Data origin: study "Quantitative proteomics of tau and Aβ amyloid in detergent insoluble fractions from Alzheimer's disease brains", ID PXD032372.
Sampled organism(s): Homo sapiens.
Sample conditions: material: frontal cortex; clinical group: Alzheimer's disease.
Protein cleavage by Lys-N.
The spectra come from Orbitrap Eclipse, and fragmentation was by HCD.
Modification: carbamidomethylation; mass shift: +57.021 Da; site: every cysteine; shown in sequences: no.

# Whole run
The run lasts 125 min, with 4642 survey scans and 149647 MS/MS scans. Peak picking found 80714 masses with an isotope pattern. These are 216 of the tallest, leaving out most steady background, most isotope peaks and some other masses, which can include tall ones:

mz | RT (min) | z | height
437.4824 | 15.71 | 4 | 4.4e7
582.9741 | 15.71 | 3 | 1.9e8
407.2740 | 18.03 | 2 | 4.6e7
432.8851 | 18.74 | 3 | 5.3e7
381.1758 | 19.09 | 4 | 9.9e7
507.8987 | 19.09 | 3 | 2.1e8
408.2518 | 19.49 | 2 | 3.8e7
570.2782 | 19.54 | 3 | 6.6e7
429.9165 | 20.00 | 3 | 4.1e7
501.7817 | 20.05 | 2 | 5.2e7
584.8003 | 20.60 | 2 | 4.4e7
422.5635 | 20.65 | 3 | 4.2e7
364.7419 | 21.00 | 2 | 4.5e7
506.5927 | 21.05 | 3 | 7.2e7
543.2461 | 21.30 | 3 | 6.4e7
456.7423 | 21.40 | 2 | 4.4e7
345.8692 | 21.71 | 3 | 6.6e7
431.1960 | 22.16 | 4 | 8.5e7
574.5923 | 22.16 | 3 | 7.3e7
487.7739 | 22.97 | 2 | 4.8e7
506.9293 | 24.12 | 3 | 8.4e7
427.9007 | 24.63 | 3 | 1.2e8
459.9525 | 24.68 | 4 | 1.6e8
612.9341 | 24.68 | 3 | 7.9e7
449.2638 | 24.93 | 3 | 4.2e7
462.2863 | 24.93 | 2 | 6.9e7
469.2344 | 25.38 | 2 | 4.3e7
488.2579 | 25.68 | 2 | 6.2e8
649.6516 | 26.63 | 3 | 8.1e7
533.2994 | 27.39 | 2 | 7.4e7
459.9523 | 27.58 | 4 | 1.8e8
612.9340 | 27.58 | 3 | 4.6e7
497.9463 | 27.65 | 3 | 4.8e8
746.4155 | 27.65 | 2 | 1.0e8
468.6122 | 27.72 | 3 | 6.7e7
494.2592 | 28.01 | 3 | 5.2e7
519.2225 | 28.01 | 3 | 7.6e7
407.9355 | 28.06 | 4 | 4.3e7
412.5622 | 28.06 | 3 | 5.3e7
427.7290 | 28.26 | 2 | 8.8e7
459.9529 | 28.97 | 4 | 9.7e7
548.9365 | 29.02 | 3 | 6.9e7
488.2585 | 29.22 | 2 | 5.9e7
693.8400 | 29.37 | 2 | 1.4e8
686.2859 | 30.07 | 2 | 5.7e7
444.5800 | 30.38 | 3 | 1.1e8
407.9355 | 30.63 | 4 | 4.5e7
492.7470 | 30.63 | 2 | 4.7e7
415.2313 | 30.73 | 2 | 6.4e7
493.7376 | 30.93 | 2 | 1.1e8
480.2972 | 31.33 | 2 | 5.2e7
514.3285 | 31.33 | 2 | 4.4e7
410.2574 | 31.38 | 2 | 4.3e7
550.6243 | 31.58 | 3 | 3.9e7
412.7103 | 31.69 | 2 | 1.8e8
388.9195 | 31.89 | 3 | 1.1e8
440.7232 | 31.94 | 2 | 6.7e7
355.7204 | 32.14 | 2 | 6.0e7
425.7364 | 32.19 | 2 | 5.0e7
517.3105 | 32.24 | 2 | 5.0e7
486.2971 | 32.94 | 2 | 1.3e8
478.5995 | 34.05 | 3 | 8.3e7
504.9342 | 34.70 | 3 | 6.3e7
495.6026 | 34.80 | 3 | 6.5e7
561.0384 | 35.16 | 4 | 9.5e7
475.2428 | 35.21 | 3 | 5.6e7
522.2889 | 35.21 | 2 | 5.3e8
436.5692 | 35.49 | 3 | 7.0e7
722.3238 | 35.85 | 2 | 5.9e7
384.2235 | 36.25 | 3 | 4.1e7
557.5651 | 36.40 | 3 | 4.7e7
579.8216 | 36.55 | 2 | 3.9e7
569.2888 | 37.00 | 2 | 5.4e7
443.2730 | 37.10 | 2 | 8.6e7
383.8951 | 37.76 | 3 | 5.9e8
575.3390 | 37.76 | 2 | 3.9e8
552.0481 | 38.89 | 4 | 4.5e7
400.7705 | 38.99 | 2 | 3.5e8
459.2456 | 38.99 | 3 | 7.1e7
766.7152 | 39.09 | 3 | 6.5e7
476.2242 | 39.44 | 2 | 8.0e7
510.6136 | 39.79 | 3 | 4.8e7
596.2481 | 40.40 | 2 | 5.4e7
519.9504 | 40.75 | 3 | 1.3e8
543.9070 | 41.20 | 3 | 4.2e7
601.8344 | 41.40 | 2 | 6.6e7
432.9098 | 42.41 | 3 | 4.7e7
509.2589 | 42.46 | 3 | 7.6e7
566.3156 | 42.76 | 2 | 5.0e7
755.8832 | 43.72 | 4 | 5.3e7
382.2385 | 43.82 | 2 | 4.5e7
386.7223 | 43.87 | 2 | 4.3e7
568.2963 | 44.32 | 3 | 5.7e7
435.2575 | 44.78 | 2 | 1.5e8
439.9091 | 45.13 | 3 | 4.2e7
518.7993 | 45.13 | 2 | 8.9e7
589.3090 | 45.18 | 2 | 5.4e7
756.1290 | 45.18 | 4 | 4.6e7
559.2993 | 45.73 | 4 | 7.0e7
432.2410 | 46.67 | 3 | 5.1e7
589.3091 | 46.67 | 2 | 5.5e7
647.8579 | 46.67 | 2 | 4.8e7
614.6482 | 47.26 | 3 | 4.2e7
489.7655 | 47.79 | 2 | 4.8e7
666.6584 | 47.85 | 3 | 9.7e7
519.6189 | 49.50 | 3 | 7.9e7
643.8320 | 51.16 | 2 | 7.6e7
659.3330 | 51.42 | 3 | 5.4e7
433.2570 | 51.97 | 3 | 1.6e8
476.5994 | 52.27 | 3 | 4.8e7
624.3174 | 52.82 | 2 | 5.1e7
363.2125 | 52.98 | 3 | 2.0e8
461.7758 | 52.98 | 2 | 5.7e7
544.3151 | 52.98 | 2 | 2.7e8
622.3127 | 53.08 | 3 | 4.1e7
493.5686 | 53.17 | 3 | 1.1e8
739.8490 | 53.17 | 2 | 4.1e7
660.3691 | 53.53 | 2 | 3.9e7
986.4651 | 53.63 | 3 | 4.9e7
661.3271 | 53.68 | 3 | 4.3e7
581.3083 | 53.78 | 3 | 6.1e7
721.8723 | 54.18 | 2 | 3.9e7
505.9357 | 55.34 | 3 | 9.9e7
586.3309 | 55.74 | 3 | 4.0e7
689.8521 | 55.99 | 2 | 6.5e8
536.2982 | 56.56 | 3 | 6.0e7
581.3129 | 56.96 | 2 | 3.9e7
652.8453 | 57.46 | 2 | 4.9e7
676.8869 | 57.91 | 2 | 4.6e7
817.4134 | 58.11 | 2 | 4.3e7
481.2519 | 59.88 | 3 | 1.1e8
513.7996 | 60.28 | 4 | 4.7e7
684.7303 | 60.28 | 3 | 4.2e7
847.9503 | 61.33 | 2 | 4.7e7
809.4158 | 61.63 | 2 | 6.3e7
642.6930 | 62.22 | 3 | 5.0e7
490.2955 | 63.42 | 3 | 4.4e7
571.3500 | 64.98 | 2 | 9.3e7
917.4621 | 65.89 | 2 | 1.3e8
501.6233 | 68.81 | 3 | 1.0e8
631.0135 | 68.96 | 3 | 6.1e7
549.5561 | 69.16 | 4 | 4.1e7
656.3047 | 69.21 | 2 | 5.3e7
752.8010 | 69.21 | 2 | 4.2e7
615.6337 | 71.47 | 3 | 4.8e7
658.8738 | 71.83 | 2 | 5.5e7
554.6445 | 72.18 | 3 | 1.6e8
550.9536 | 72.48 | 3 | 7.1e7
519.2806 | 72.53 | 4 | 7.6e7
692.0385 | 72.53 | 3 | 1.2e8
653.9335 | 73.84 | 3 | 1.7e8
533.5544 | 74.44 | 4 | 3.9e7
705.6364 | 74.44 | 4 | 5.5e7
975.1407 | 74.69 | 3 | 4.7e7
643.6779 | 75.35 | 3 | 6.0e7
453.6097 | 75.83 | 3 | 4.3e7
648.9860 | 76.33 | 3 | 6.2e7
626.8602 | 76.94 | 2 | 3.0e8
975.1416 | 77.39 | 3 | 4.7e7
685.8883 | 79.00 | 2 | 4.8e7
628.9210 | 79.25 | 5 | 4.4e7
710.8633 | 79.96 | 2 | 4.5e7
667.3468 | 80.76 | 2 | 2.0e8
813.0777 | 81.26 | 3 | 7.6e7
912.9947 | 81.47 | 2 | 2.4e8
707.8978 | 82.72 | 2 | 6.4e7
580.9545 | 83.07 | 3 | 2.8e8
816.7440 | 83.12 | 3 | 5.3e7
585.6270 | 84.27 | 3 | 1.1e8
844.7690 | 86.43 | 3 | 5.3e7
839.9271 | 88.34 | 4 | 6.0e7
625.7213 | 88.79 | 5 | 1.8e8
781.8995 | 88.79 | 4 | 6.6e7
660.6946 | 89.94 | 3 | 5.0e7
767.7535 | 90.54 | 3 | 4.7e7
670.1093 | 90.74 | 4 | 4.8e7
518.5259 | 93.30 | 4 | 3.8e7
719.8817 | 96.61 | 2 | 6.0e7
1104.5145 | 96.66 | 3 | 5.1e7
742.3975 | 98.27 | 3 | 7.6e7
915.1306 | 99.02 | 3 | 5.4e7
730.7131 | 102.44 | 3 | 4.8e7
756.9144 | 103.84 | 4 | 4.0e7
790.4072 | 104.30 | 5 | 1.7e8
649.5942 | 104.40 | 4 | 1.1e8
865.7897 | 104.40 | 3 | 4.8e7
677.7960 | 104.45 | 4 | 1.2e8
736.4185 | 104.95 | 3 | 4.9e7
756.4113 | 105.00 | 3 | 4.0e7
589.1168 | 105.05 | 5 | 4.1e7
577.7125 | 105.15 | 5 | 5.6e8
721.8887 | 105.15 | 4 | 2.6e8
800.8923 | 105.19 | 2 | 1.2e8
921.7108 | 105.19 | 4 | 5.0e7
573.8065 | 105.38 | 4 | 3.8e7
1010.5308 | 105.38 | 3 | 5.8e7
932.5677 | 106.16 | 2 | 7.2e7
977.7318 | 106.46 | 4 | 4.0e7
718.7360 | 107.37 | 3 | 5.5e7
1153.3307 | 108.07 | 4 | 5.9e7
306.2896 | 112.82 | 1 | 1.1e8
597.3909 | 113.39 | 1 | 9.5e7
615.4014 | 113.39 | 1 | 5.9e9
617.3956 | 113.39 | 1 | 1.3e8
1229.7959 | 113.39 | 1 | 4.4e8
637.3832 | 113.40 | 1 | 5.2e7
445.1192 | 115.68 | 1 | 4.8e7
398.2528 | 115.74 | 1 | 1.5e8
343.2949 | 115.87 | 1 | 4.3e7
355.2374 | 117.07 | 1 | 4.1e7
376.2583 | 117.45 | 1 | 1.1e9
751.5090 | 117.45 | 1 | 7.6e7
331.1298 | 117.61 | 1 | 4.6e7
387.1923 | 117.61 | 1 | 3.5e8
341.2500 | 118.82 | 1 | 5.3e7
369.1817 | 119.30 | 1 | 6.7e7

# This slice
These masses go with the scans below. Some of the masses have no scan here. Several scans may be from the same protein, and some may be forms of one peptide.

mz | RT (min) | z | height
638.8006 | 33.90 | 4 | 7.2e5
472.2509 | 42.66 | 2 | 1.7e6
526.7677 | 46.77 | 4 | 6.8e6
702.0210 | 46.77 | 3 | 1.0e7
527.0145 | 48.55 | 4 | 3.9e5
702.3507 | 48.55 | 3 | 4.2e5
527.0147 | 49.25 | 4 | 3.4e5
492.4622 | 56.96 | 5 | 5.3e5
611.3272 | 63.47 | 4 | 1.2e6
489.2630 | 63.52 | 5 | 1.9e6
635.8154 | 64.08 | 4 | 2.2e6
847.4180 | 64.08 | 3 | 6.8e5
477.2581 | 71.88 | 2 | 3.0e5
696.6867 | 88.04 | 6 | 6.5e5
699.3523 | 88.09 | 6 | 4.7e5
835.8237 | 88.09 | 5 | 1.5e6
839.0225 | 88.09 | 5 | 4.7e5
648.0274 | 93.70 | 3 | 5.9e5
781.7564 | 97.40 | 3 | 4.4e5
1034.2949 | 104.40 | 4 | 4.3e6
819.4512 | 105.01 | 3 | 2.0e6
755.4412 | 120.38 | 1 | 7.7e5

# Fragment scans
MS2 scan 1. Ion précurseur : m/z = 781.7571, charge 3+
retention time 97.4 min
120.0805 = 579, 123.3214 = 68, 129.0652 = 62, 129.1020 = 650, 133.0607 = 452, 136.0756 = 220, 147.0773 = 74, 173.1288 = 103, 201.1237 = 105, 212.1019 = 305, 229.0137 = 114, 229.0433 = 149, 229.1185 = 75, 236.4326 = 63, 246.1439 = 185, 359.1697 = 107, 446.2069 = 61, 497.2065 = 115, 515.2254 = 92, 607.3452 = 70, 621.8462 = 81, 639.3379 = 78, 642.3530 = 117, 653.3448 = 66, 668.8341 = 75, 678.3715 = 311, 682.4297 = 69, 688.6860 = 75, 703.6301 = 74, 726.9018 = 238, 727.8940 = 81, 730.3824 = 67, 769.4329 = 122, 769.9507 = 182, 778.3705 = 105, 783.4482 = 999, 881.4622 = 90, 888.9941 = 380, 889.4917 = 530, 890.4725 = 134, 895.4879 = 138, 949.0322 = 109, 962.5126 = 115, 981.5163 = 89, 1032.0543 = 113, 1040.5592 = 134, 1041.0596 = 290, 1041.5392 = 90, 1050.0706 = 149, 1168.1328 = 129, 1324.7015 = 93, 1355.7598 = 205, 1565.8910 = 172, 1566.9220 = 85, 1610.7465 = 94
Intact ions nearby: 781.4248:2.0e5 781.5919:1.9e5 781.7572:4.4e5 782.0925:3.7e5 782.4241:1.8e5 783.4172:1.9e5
Peak assignments:
133.0607	y1 +N
246.1439	y2 +L
778.3705	y7
621.8462	b11^2
1355.7598	b12 +L
678.3715	b12^2
726.9018	b13^2 +P
1565.8910	b14 +L
783.4482	b14^2
888.9941	b16^2 +PN
962.5126	b17^2 +F
229.1185	y2-NH3
653.3448	b6-NH3
1040.5592	b19-H2O^2
1041.0596	b19-NH3^2
173.1288	IS-CO internal
201.1237	IS internal
212.1019	PN internal
359.1697	PNF internal
120.0805	F immonium
889.4917	b16^2 iso1
Putative peptide: KLLEGEESRISLPLPNFSSLN (prob. 0.90)
Protein: Vimentin (VIM, P08670)

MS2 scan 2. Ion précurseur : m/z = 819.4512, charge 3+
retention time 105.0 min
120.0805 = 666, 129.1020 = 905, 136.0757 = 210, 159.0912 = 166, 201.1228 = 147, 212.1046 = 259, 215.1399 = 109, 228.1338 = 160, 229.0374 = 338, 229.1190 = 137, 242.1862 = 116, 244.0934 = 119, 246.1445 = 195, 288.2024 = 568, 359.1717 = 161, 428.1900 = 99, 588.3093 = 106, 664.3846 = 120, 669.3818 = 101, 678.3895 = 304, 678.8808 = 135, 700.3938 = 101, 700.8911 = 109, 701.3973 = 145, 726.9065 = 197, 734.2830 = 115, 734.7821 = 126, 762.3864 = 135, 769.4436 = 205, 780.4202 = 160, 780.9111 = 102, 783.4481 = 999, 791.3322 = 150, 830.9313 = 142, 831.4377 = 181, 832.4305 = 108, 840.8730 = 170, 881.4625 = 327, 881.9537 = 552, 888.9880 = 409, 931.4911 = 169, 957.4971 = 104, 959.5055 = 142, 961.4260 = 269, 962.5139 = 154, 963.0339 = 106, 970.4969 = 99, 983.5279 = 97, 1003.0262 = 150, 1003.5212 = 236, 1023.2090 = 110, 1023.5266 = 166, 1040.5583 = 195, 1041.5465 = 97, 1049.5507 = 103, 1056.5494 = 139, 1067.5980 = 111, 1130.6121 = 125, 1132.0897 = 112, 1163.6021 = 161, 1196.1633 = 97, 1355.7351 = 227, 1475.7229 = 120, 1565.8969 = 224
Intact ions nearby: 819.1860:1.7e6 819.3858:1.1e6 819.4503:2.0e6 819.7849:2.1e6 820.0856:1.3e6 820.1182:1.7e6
Compared with scan 1, the neutral mass is about 113.08 Da heavier. Shared peaks include that scan's b12, b13^2, b14, b14^2, b16^2 and b17^2. Shifted by that mass, divided by the ion's charge: that scan's b11^2 to 678.3895 (b12^2 here), y1 to 246.1445 (y2 here).
Peak assignments:
246.1445	y2 +NL
242.1862	b2 +KL
1355.7351	b12
678.3895	b12^2
726.9065	b13^2 +P
1565.8969	b14 +L
783.4481	b14^2
888.9880	b16^2 +PN
962.5139	b17^2 +F
1049.5507	b19^2 +SS
228.1338	y2-H2O
229.1190	y2-NH3
669.3818	b12-H2O^2
1040.5583	b19-H2O^2
359.1717	PNF internal
120.0805	F immonium
Putative peptide: KLLEGEESRISLPLPNFSSLNL (prob. 0.90)
Protein: Vimentin (VIM, P08670)

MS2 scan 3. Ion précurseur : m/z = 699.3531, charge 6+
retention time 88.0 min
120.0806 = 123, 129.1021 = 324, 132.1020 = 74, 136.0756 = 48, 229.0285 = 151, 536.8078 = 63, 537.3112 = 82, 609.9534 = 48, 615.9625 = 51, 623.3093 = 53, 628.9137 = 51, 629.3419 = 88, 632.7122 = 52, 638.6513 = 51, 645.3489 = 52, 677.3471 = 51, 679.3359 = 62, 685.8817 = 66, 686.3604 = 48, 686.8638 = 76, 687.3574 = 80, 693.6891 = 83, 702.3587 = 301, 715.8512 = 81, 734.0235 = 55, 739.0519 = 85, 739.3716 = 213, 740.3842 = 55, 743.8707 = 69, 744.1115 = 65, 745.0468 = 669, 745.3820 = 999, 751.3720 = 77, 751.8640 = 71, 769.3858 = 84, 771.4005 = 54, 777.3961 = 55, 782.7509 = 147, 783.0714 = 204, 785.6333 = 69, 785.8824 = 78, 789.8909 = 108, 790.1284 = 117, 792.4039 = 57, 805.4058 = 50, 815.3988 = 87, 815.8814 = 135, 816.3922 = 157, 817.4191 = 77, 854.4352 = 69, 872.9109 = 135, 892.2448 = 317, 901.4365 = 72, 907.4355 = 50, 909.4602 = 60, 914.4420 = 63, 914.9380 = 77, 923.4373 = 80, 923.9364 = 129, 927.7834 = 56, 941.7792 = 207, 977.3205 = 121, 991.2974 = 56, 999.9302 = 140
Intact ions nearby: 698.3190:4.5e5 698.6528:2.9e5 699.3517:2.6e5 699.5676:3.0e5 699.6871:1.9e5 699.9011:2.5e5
Peak assignments:
645.3489	y5
536.8078	y9^2
629.3419	y11^2 +NA
686.8638	y12^2 +D
702.3587	y18^3
745.0468	y19^3 +Q
782.7509	y20^3 +L
854.4352	y22^3 +NT
715.8512	b11^2
751.3720	b12^2 +A
815.8814	b13^2 +E
872.9109	b14^2 +N
923.4373	b15^2 +T
615.9625	b15^3
907.4355	b22^3
914.4420	b15-H2O^2
914.9380	b15-NH3^2
120.0806	F immonium
537.3112	y9^2 iso1
745.3820	y19^3 iso1
923.9364	b15^2 iso1
Putative peptide: KLQEEM(+15.99)LQREEAENTLQSFRQDVDNASLARLDLER (prob. 0.90)
Protein: Vimentin (VIM, P08670)

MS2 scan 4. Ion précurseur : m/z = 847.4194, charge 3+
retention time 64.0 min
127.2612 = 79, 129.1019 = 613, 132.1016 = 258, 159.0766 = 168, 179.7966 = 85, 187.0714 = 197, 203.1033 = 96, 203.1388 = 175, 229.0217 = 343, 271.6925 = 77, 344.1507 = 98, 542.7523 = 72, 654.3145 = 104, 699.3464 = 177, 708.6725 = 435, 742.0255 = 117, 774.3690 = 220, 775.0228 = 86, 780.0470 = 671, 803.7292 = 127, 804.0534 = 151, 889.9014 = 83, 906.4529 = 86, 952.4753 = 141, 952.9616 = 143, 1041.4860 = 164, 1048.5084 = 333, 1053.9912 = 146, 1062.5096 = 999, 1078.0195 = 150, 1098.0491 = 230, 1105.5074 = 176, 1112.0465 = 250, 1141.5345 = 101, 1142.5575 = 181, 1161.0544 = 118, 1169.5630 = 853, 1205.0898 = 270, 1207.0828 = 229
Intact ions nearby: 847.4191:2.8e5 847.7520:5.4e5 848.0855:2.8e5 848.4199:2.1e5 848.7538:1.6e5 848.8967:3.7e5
Peak assignments:
132.1016	y1 +L
203.1388	y2 +A
1078.0195	y18^2
1142.5575	y19^2 +E
1062.5096	b17^2
1112.0465	b18^2 +V
1169.5630	b19^2 +D
1205.0898	b20^2 +A
1053.9912	b17-NH3^2
1161.0544	b19-NH3^2
Putative peptide: KQESTEYRRQVQSLTCEVDAL (prob. 0.90)
Protein: Vimentin (VIM, P08670)

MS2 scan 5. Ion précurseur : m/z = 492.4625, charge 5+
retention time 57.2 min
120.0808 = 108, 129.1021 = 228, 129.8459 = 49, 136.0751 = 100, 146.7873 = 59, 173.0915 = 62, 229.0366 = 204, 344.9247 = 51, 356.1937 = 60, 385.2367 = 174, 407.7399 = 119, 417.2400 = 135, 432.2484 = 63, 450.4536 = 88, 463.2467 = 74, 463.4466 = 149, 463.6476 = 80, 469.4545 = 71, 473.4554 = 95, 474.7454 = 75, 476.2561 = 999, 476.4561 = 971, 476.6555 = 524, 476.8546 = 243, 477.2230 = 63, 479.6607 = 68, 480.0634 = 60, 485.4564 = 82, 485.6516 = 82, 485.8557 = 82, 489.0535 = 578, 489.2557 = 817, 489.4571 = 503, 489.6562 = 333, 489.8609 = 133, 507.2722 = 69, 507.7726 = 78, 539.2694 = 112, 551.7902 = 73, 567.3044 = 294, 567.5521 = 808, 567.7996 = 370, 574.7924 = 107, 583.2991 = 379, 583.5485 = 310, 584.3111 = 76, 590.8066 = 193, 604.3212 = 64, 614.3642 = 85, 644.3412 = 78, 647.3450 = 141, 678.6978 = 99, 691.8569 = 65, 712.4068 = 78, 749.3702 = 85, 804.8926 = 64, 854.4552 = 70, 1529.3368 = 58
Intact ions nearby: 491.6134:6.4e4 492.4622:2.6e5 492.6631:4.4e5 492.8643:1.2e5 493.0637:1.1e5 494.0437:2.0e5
Peak assignments:
417.2400	y3 +LRE
474.7454	y7^2
539.2694	y8^2 +E
574.7924	y9^2 +A
507.2722	y8-CH4SO^2
590.8066	b10-NH3^2
647.3450	b11-NH3^2
804.8926	b14-NH3^2
479.6607	prec-CH4SO^5
489.0535	prec-NH3^5
489.2557	prec-NH3^5 iso1
489.4571	prec-NH3^5 iso2
489.6562	prec-NH3^5 iso3
507.7726	y8-CH4SO^2 iso1
Putative peptide: KARVEVERDNLAEDIM(+15.99)RLRE (prob. 0.60) or other (prob. 0.40)
Protein: Vimentin (VIM, P08670), if the peptide is right

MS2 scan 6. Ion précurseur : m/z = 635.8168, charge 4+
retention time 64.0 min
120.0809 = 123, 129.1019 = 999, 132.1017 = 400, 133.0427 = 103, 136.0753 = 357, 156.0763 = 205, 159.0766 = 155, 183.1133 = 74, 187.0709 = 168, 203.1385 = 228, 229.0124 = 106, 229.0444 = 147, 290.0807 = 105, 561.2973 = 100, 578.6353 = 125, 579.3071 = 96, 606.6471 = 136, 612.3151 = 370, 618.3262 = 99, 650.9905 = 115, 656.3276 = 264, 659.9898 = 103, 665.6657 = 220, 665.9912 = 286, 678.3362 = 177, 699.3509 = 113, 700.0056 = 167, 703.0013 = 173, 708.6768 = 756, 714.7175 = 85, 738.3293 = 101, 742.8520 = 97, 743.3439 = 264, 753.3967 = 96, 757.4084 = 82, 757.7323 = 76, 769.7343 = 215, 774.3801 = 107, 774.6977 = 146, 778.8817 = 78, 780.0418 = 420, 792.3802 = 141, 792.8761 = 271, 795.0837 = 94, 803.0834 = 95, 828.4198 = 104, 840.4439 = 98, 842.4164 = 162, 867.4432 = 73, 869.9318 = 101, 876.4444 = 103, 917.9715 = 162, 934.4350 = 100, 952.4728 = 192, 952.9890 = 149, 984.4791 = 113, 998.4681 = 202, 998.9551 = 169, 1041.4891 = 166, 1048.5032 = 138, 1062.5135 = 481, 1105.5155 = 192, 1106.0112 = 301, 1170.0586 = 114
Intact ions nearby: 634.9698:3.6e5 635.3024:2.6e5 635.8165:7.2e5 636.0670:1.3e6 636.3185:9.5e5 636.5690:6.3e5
The same neutral mass as scan 4, at another charge and at about the same time. Shared peaks include scan 4's b17^2, y1 and y2.
Peak assignments:
132.1017	y1 +L
203.1385	y2 +A
656.3276	y16^3
867.4432	b14^2
578.6353	b14^3
917.9715	b15^2 +T
612.3151	b15^3
665.6657	b16^3 +C
1062.5135	b17^2 +E
708.6768	b17^3
780.0418	b19^3 +VD
120.0809	b2-H2O^2
133.0427	C(cam) immonium
136.0753	Y immonium
Putative peptide: KQESTEYRRQVQSLTCEVDAL (prob. 0.90)
Protein: Vimentin (VIM, P08670)

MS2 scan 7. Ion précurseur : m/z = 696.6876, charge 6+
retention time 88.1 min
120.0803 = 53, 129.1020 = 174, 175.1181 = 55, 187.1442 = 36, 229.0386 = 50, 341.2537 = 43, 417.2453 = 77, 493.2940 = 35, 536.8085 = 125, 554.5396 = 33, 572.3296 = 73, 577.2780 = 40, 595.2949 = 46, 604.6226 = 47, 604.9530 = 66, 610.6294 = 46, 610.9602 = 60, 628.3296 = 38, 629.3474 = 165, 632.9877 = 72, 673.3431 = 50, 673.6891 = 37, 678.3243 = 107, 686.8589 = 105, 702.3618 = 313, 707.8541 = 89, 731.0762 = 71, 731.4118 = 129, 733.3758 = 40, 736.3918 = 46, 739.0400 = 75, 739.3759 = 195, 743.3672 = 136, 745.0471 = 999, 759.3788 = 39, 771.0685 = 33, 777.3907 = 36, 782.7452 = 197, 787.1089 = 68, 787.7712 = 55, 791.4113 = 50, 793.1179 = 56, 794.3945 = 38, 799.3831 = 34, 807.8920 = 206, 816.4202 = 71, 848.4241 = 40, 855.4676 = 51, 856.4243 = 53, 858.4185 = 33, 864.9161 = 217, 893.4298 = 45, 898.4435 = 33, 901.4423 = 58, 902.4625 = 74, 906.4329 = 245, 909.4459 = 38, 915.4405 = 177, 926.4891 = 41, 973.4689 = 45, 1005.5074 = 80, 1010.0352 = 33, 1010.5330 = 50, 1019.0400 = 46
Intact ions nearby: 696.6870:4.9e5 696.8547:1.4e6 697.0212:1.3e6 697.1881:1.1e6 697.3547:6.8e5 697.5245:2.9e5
Against scan 3, this peptide measures about 15.99 Da lighter. Shared peaks include scan 3's y9^2, y11^2, y12^2, y18^3, y19^3 and y20^3. Moved by the same mass, divided by the ion's charge: that scan's b11^2 to 707.8541, b12^2 to 743.3672, b13^2 to 807.8920, b14^2 to 864.9161, b15^2 to 915.4405.
Peak assignments:
175.1181	y1 +R
417.2453	y3 +LE
493.2940	y8^2
536.8085	y9^2 +S
572.3296	y10^2 +A
629.3474	y11^2 +N
686.8589	y12^2 +D
736.3918	y13^2 +V
673.3431	y17^3
702.3618	y18^3 +S
745.0471	y19^3 +Q
782.7452	y20^3 +L
816.4202	y21^3 +T
628.3296	b5
759.3788	b6 +M
707.8541	b11^2
743.3672	b12^2 +A
807.8920	b13^2 +E
864.9161	b14^2 +N
915.4405	b15^2 +T
610.6294	b15^3
973.4689	b24^3
855.4676	y7-NH3
799.3831	b13-NH3^2
906.4329	b15-H2O^2
120.0803	F immonium
610.9602	b15^3 iso1
Putative peptide: KLQEEMLQREEAENTLQSFRQDVDNASLARLDLER (prob. 0.99)
Protein: Vimentin (VIM, P08670)

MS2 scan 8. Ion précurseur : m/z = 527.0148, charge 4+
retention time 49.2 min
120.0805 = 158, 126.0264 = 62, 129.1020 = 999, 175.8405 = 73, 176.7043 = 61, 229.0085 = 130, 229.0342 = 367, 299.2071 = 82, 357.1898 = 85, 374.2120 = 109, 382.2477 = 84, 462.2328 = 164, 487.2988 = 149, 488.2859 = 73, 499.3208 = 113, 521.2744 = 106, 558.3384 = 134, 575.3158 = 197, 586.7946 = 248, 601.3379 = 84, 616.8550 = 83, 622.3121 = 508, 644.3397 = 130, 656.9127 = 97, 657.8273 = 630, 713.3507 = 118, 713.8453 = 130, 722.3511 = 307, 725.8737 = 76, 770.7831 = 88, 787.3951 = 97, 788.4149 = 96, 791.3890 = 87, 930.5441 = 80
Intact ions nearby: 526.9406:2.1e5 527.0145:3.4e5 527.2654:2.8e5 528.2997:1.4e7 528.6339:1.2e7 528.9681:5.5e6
Peak assignments:
374.2120	y3 +RQA
487.2988	y4 +L
558.3384	y5 +A
787.3951	y7 +ND
586.7946	y10^2 +NRN(+0.98)
622.3121	y11^2 +A
657.8273	y12^2 +A
722.3511	y13^2 +E
462.2328	b4
575.3158	b5 +L
791.3890	b7 +SE
357.1898	y3-NH3
713.3507	y13-H2O^2
713.8453	y13-NH3^2
644.3397	b6-H2O
120.0805	F immonium
Putative peptide: KFADLSEAANRN(+0.98)NDALRQA (prob. 0.50) or KFADLSEAAN(+0.98)RNNDALRQA (prob. 0.30) or KFADLSEAANRNN(+0.98)DALRQA (prob. 0.20)
Too few site-determining ions to place the modification firmly.
Protein: Vimentin (VIM, P08670)

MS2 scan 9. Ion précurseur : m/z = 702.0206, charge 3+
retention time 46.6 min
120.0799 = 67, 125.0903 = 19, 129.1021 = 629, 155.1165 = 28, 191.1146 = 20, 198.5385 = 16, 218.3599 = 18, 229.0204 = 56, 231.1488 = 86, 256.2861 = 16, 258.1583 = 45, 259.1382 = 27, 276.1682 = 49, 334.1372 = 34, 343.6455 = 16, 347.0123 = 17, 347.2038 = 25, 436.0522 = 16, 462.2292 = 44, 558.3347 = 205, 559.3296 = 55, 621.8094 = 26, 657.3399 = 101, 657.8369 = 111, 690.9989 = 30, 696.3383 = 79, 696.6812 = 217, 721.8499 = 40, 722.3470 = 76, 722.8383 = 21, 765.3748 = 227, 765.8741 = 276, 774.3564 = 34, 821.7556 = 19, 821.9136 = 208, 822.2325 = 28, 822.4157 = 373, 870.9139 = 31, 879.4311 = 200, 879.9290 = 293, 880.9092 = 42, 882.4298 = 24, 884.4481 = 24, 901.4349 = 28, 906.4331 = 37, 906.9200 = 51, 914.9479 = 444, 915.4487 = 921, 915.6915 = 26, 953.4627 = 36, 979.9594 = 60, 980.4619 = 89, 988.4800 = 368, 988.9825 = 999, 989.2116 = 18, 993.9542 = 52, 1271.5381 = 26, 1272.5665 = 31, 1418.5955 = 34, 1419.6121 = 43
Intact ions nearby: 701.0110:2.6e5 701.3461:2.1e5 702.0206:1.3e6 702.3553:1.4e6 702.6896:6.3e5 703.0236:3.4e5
Peak assignments:
558.3347	y5
901.4349	y8 +NND
621.8094	y11^2 +ANR
657.3399	y12^2 +A
721.8499	y13^2 +E
765.3748	y14^2 +S
821.9136	y15^2 +L
879.4311	y16^2 +D
914.9479	y17^2 +A
988.4800	y18^2 +F
276.1682	b2 +KF
347.2038	b3 +A
462.2292	b4 +D
870.9139	y16-NH3^2
906.4331	y17-NH3^2
979.9594	y18-NH3^2
258.1583	b2-H2O
774.3564	b7-NH3
915.4487	b9-H2O
696.3383	prec-NH3^3
334.1372	FAD internal
120.0799	F immonium
657.8369	y12^2 iso1
765.8741	y14^2 iso1
822.4157	y15^2 iso1
879.9290	y16^2 iso1
980.4619	y18-NH3^2 iso1
Putative peptide: KFADLSEAANRNNDALRQA (prob. 0.99)
Protein: Vimentin (VIM, P08670)

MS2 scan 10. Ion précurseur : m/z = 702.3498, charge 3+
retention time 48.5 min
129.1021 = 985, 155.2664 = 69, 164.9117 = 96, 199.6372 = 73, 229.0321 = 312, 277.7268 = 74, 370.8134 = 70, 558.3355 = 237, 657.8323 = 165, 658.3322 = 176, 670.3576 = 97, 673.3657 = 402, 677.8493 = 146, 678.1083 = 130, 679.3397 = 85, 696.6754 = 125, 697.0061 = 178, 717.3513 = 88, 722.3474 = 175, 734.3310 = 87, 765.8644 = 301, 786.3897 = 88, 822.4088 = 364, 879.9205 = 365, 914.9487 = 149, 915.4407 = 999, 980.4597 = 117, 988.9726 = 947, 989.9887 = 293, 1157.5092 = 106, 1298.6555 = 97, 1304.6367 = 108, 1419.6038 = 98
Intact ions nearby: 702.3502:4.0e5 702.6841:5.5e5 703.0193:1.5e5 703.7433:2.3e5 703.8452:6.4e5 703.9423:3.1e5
Against scan 9, the neutral mass is about 0.99 Da heavier. The peaks in common include scan 9's y5. Shifted by that mass, divided by the ion's charge: scan 9's y12^2 to 657.8323, y13^2 to 722.3474, y14^2 to 765.8644, y15^2 to 822.4088, y16^2 to 879.9205.
Peak assignments:
558.3355	y5
673.3657	y6 +D
657.8323	y12^2
722.3474	y13^2 +E
765.8644	y14^2 +S
822.4088	y15^2 +L
879.9205	y16^2 +D
915.4407	y17^2 +A
988.9726	y18^2 +F
980.4597	y18-NH3^2
696.6754	prec-NH3^3
658.3322	y12^2 iso1
697.0061	prec-NH3^3 iso1
Putative peptide: KFADLSEAANRNN(+0.98)DALRQA (prob. 0.75) or KFADLSEAAN(+0.98)RNNDALRQA (prob. 0.10) or KFADLSEAANRN(+0.98)NDALRQA (prob. 0.10)
Too few site-determining ions to place the modification firmly.
Protein: Vimentin (VIM, P08670)

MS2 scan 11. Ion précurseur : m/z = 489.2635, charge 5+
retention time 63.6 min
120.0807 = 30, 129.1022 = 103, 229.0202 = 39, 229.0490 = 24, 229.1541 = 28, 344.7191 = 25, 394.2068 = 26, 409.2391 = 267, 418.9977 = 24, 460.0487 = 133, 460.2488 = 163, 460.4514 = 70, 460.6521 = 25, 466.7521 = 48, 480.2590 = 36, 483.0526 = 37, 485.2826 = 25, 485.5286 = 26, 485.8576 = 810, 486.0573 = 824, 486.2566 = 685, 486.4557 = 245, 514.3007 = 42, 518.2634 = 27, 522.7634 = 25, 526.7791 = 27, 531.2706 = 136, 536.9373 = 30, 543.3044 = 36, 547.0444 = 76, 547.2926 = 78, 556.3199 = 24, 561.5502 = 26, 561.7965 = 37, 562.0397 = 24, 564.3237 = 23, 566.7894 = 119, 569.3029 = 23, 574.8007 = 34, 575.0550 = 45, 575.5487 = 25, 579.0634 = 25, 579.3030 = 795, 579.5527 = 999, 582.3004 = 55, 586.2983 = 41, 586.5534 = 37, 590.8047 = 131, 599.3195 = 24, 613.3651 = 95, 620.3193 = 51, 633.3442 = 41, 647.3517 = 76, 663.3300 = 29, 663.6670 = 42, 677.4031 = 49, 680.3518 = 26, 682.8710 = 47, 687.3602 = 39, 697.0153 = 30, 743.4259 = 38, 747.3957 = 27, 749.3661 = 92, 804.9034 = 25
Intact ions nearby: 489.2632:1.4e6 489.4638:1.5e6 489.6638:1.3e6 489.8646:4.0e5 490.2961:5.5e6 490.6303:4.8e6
Peak assignments:
409.2391	y6^2
466.7521	y7^2 +D
531.2706	y8^2 +E
566.7894	y9^2 +A
680.3518	y11^2 +NL
620.3193	y15^3
663.3300	y16^3 +E
599.3195	b10^2
556.3199	y4-NH3
687.3602	y5-NH3
522.7634	y8-NH3^2
590.8047	b10-NH3^2
647.3517	b11-NH3^2
682.8710	b12-NH3^2
747.3957	b13-NH3^2
804.9034	b14-NH3^2
485.8576	prec-NH3^5
486.0573	prec-NH3^5 iso1
486.2566	prec-NH3^5 iso2
486.4557	prec-NH3^5 iso3
663.6670	y16^3 iso1
Putative peptide: KARVEVERDNLAEDIMRLRE (prob. 0.90)
Protein: Vimentin (VIM, P08670)

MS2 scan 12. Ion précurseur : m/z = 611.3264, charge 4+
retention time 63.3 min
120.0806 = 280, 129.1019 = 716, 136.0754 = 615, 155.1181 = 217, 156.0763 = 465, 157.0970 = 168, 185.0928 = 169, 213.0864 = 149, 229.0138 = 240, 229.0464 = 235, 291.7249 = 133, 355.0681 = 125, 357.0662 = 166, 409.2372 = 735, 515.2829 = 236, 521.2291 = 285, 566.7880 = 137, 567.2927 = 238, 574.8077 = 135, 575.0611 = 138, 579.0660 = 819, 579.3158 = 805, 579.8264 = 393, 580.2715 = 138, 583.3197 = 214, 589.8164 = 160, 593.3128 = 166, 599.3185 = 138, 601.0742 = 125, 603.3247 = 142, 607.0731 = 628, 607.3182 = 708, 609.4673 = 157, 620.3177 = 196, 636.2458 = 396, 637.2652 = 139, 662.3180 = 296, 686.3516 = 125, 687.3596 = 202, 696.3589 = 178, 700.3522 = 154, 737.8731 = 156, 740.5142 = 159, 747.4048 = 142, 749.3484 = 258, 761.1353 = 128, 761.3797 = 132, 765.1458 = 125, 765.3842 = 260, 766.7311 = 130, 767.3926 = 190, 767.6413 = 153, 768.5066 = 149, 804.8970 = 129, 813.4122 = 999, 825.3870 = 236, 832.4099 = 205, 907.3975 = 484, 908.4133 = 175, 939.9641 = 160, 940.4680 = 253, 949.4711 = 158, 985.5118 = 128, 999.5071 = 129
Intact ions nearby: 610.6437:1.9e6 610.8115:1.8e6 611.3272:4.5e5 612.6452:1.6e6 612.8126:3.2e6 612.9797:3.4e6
Same neutral mass as scan 11, in a different charge state and at about the same time. Recurring here: that scan's b10^2, y6^2, y9^2 and y15^3.
Peak assignments:
409.2372	y6^2
566.7880	y9^2 +AED
737.8731	y12^2 +DNL
620.3177	y15^3 +VER
696.3589	y17^3 +VE
599.3185	b10^2
813.4122	b14^2
687.3596	y5-NH3
804.8970	b14-NH3^2
607.0731	prec-NH3^4
607.3182	prec-NH3^4 iso1
Putative peptide: KARVEVERDNLAEDIMRLRE (prob. 0.90)
Protein: Vimentin (VIM, P08670)

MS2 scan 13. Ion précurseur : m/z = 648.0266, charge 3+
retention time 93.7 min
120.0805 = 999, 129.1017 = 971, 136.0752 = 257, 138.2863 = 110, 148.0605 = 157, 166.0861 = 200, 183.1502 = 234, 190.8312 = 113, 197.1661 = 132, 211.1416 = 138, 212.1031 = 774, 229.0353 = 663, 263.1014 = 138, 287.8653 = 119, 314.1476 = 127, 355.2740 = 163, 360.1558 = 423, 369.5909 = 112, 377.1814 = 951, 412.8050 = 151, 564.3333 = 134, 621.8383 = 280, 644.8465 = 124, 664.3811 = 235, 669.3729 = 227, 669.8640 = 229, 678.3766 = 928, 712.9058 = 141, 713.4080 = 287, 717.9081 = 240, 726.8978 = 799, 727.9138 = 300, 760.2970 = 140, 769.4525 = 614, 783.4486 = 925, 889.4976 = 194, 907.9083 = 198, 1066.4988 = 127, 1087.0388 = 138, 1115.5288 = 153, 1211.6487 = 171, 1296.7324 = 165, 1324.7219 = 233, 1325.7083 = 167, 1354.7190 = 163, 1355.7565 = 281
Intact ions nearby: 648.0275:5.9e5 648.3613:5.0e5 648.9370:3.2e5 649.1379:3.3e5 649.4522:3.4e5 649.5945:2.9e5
Compared with scan 1, this peptide measures about 401.19 Da lighter. Recurring here: scan 1's b11^2, b12, b12^2, b13^2 and b14^2. Moved by the same mass: scan 1's y7 to 377.1814 (y3 here).
Peak assignments:
166.0861	y1 +F
377.1814	y3 +PN
355.2740	b3 +KLL
621.8383	b11^2
1355.7565	b12 +L
678.3766	b12^2
726.8978	b13^2 +P
783.4486	b14^2 +L
263.1014	y2-NH3
360.1558	y3-NH3
669.3729	b12-H2O^2
669.8640	b12-NH3^2
717.9081	b13-H2O^2
212.1031	PN internal
120.0805	F immonium
Putative peptide: KLLEGEESRISLPLPNF (prob. 0.90)
Protein: Vimentin (VIM, P08670)

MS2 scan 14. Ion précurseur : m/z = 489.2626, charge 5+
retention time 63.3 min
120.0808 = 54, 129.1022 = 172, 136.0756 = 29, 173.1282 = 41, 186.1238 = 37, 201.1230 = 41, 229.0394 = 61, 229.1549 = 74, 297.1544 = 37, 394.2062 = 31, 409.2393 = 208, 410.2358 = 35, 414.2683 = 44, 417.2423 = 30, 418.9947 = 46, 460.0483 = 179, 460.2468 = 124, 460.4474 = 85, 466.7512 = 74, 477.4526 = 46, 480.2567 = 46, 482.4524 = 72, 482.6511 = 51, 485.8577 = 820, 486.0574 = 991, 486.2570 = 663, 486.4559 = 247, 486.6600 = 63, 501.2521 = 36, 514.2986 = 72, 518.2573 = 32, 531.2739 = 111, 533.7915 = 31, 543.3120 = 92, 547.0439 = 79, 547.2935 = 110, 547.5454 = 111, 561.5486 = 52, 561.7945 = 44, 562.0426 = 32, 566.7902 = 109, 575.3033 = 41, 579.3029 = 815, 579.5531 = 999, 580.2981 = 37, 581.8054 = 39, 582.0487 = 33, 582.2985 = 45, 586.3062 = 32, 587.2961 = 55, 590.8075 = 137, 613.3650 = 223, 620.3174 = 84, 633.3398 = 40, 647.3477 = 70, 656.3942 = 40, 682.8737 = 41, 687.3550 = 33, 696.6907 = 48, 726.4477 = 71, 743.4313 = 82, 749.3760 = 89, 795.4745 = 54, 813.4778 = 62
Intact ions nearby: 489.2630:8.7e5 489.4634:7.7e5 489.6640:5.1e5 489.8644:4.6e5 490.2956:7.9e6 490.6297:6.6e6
The same neutral mass as scan 12, in a different charge state and at about the same time. Recurring here: that scan's y6^2, y9^2 and y15^3.
Peak assignments:
417.2423	y3 +LRE
409.2393	y6^2 +IMR
466.7512	y7^2 +D
531.2739	y8^2 +E
566.7902	y9^2 +A
587.2961	y14^3
620.3174	y15^3 +V
580.2981	b15^3
687.3550	y5-NH3
533.7915	b9-NH3^2
590.8075	b10-NH3^2
647.3477	b11-NH3^2
682.8737	b12-NH3^2
485.8577	prec-NH3^5
486.0574	prec-NH3^5 iso1
486.2570	prec-NH3^5 iso2
486.4559	prec-NH3^5 iso3
Putative peptide: KARVEVERDNLAEDIMRLRE (prob. 0.90)
Protein: Vimentin (VIM, P08670)

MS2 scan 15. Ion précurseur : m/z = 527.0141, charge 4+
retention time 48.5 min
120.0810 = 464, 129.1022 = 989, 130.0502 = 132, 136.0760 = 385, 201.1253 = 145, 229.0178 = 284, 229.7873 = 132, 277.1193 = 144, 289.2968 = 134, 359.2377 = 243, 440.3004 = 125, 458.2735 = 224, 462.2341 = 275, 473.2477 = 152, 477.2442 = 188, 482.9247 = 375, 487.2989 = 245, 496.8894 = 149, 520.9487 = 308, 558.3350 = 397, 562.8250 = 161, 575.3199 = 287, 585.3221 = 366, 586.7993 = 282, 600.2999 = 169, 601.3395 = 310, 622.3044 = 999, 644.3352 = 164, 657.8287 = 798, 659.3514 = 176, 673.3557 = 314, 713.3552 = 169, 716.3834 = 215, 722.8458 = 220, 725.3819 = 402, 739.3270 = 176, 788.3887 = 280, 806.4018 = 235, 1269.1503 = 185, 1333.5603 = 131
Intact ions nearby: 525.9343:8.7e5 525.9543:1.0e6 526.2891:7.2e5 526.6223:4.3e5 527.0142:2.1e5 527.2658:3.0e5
Relative to scan 9, this peptide measures about 0.99 Da heavier. Shared peaks include scan 9's b4 and y5. Shifted by that mass, divided by the ion's charge: that scan's y11^2 to 622.3044, y12^2 to 657.8287.
Peak assignments:
487.2989	y4
558.3350	y5 +A
673.3557	y6 +D
788.3887	y7 +N(+0.98)
622.3044	y11^2
657.8287	y12^2 +A
462.2341	b4
575.3199	b5 +L
644.3352	b6-H2O
201.1253	LS internal
120.0810	F immonium
Putative peptide: KFADLSEAANRNN(+0.98)DALRQA (prob. 0.65) or KFADLSEAAN(+0.98)RNNDALRQA (prob. 0.15) or KFADLSEAANRN(+0.98)NDALRQA (prob. 0.15)
Too few site-determining ions to place the modification firmly.
Protein: Vimentin (VIM, P08670)

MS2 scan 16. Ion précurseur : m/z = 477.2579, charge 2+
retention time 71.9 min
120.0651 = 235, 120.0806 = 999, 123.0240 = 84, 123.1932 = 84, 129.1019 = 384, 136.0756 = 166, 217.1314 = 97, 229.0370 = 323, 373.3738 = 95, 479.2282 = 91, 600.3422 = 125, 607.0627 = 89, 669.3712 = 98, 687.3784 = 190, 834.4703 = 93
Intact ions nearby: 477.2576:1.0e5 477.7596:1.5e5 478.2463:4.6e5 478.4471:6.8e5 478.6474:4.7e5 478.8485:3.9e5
Peak assignments:
120.0651	y1 +T
600.3422	b5
687.3784	b6 +S
669.3712	b6-H2O
479.2282	PFSF internal
120.0806	F immonium
Putative peptide: KNLPFSFT (prob. 0.90)
Protein: Erbin (ERBIN, Q96RT1) (or a close relative)

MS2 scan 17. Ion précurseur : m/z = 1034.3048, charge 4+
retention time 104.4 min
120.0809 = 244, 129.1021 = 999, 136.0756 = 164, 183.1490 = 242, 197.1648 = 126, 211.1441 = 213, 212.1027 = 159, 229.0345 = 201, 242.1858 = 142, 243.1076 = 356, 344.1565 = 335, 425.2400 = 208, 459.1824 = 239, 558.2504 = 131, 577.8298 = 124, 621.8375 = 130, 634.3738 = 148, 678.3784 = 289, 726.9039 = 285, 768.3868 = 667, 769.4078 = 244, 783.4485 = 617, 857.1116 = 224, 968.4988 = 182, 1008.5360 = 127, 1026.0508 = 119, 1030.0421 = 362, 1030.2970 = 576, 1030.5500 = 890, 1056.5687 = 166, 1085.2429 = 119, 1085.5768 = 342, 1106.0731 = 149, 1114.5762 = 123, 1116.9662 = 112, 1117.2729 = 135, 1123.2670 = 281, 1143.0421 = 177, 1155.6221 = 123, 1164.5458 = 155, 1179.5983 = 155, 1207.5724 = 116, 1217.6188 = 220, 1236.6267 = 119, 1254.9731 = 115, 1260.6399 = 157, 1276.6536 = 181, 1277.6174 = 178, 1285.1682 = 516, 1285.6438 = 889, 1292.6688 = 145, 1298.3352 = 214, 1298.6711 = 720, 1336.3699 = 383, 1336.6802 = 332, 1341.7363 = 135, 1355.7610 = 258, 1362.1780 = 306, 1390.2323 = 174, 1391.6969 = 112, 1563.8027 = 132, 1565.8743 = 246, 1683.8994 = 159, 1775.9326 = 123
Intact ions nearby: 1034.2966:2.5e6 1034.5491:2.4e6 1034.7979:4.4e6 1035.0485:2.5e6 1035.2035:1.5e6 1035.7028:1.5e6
Relative to scan 2, this peptide measures about 1677.86 Da heavier. Recurring here: that scan's b2, b12, b12^2, b13^2, b14 and b14^2.
Peak assignments:
243.1076	y2 +HS
344.1565	y3 +T
459.1824	y4 +D
558.2504	y5 +V
768.3868	y7 +PL
968.4988	y9 +SL
1106.0731	y20^2
1179.5983	y21^2 +F
1236.6267	y22^2 +N
1285.1682	y23^2 +P
857.1116	y23^3
1390.2323	y25^2 +PL
1217.6188	y33^3
1260.6399	y34^3 +E
1298.3352	y35^3 +L
242.1858	b2 +KL
1155.6221	b10
621.8375	b11^2 +S
1355.7610	b12 +L
678.3784	b12^2
726.9039	b13^2 +P
1565.8743	b14 +L
783.4485	b14^2
1085.2429	b29^3
1683.8994	b30^2 +L
1276.6536	y23-NH3^2
1030.0421	prec-NH3^4
183.1490	LP-CO internal
211.1441	LP internal
212.1027	PN internal
425.2400	PLVD internal
120.0809	F immonium
1030.2970	prec-NH3^4 iso1
1030.5500	prec-NH3^4 iso2
1085.5768	b29^3 iso1
1298.6711	y35^3 iso1
Putative peptide: KLLEGEESRISLPLPNFSSLNLRETNLDSLPLVDTHS (prob. 0.90)
Protein: Vimentin (VIM, P08670)

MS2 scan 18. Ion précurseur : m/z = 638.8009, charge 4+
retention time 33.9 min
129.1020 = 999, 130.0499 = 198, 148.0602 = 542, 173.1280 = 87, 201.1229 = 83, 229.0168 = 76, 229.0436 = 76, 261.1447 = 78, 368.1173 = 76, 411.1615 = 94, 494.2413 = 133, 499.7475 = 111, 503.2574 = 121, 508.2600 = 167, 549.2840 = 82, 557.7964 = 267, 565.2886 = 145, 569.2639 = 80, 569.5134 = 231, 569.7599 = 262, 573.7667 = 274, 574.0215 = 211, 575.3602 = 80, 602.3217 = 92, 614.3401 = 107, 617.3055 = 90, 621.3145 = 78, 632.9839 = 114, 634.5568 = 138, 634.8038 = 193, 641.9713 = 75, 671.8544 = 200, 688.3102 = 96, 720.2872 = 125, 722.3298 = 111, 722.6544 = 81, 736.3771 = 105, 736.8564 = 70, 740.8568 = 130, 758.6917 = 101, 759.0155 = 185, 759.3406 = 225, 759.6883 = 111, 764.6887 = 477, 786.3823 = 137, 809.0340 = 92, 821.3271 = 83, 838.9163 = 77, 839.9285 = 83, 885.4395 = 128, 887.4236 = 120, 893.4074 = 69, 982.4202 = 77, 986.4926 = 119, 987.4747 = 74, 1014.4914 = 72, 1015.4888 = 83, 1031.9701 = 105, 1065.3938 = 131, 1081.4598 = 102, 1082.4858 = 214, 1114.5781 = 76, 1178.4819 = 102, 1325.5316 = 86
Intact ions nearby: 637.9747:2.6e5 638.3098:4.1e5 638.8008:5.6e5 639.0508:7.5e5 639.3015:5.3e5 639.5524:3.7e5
Peak assignments:
148.0602	y1 +E
261.1447	y2 +L
1081.4598	y9
1325.5316	y11 +N(+0.98)E
508.2600	b9^2
1114.5781	b10 +V
557.7964	b10^2
614.3401	b11^2 +I
671.8544	b12^2 +N(+0.98)
736.3771	b13^2 +E
764.6887	b20^3
130.0499	y1-H2O
499.7475	b9-NH3^2
549.2840	b10-NH3^2
885.4395	b16-H2O^2
634.5568	prec-NH3^4
634.8038	prec-NH3^4 iso1
Putative peptide: KTVETRDGQVIN(+0.98)ETSQHHDDLE (prob. 0.90)
Protein: Vimentin (VIM, P08670)

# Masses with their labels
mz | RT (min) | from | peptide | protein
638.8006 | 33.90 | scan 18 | KTVETRDGQVIN(+0.98)ETSQHHDDLE | VIM
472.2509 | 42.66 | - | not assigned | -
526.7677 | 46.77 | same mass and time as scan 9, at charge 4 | KFADLSEAANRNNDALRQA | VIM
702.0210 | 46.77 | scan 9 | KFADLSEAANRNNDALRQA | VIM
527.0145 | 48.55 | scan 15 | KFADLSEAANRNN(+0.98)DALRQA (site uncertain) | VIM
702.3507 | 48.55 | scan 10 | KFADLSEAANRNN(+0.98)DALRQA (site uncertain) | VIM
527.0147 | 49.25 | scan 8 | KFADLSEAANRN(+0.98)NDALRQA (site uncertain) | VIM
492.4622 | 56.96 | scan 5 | KARVEVERDNLAEDIM(+15.99)RLRE (uncertain) | VIM, if the peptide is right
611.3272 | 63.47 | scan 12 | KARVEVERDNLAEDIMRLRE | VIM
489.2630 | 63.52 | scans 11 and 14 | KARVEVERDNLAEDIMRLRE | VIM
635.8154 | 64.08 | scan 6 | KQESTEYRRQVQSLTCEVDAL | VIM
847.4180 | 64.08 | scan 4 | KQESTEYRRQVQSLTCEVDAL | VIM
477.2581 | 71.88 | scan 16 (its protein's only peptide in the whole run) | KNLPFSFT | ERBIN (or a close relative) (rests on one peptide)
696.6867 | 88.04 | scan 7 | KLQEEMLQREEAENTLQSFRQDVDNASLARLDLER | VIM
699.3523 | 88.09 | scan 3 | KLQEEM(+15.99)LQREEAENTLQSFRQDVDNASLARLDLER | VIM
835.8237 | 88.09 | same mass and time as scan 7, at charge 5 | KLQEEMLQREEAENTLQSFRQDVDNASLARLDLER | VIM
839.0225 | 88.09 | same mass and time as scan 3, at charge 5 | KLQEEM(+15.99)LQREEAENTLQSFRQDVDNASLARLDLER | VIM
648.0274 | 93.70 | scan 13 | KLLEGEESRISLPLPNF | VIM
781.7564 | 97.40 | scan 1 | KLLEGEESRISLPLPNFSSLN | VIM
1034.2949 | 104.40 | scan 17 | KLLEGEESRISLPLPNFSSLNLRETNLDSLPLVDTHS | VIM
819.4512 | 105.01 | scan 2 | KLLEGEESRISLPLPNFSSLNL | VIM
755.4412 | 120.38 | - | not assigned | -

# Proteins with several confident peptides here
- Scans 1, 2, 3, 4, 6, 7, 8, 9, 10, 11, 12, 13, 14, 15, 17 and 18: 9 peptides of Vimentin (VIM, P08670). These scans cover residues 168-222, 294-333, 402-438 and 445-466 of its 466 residues. Scan 5 may belong here too.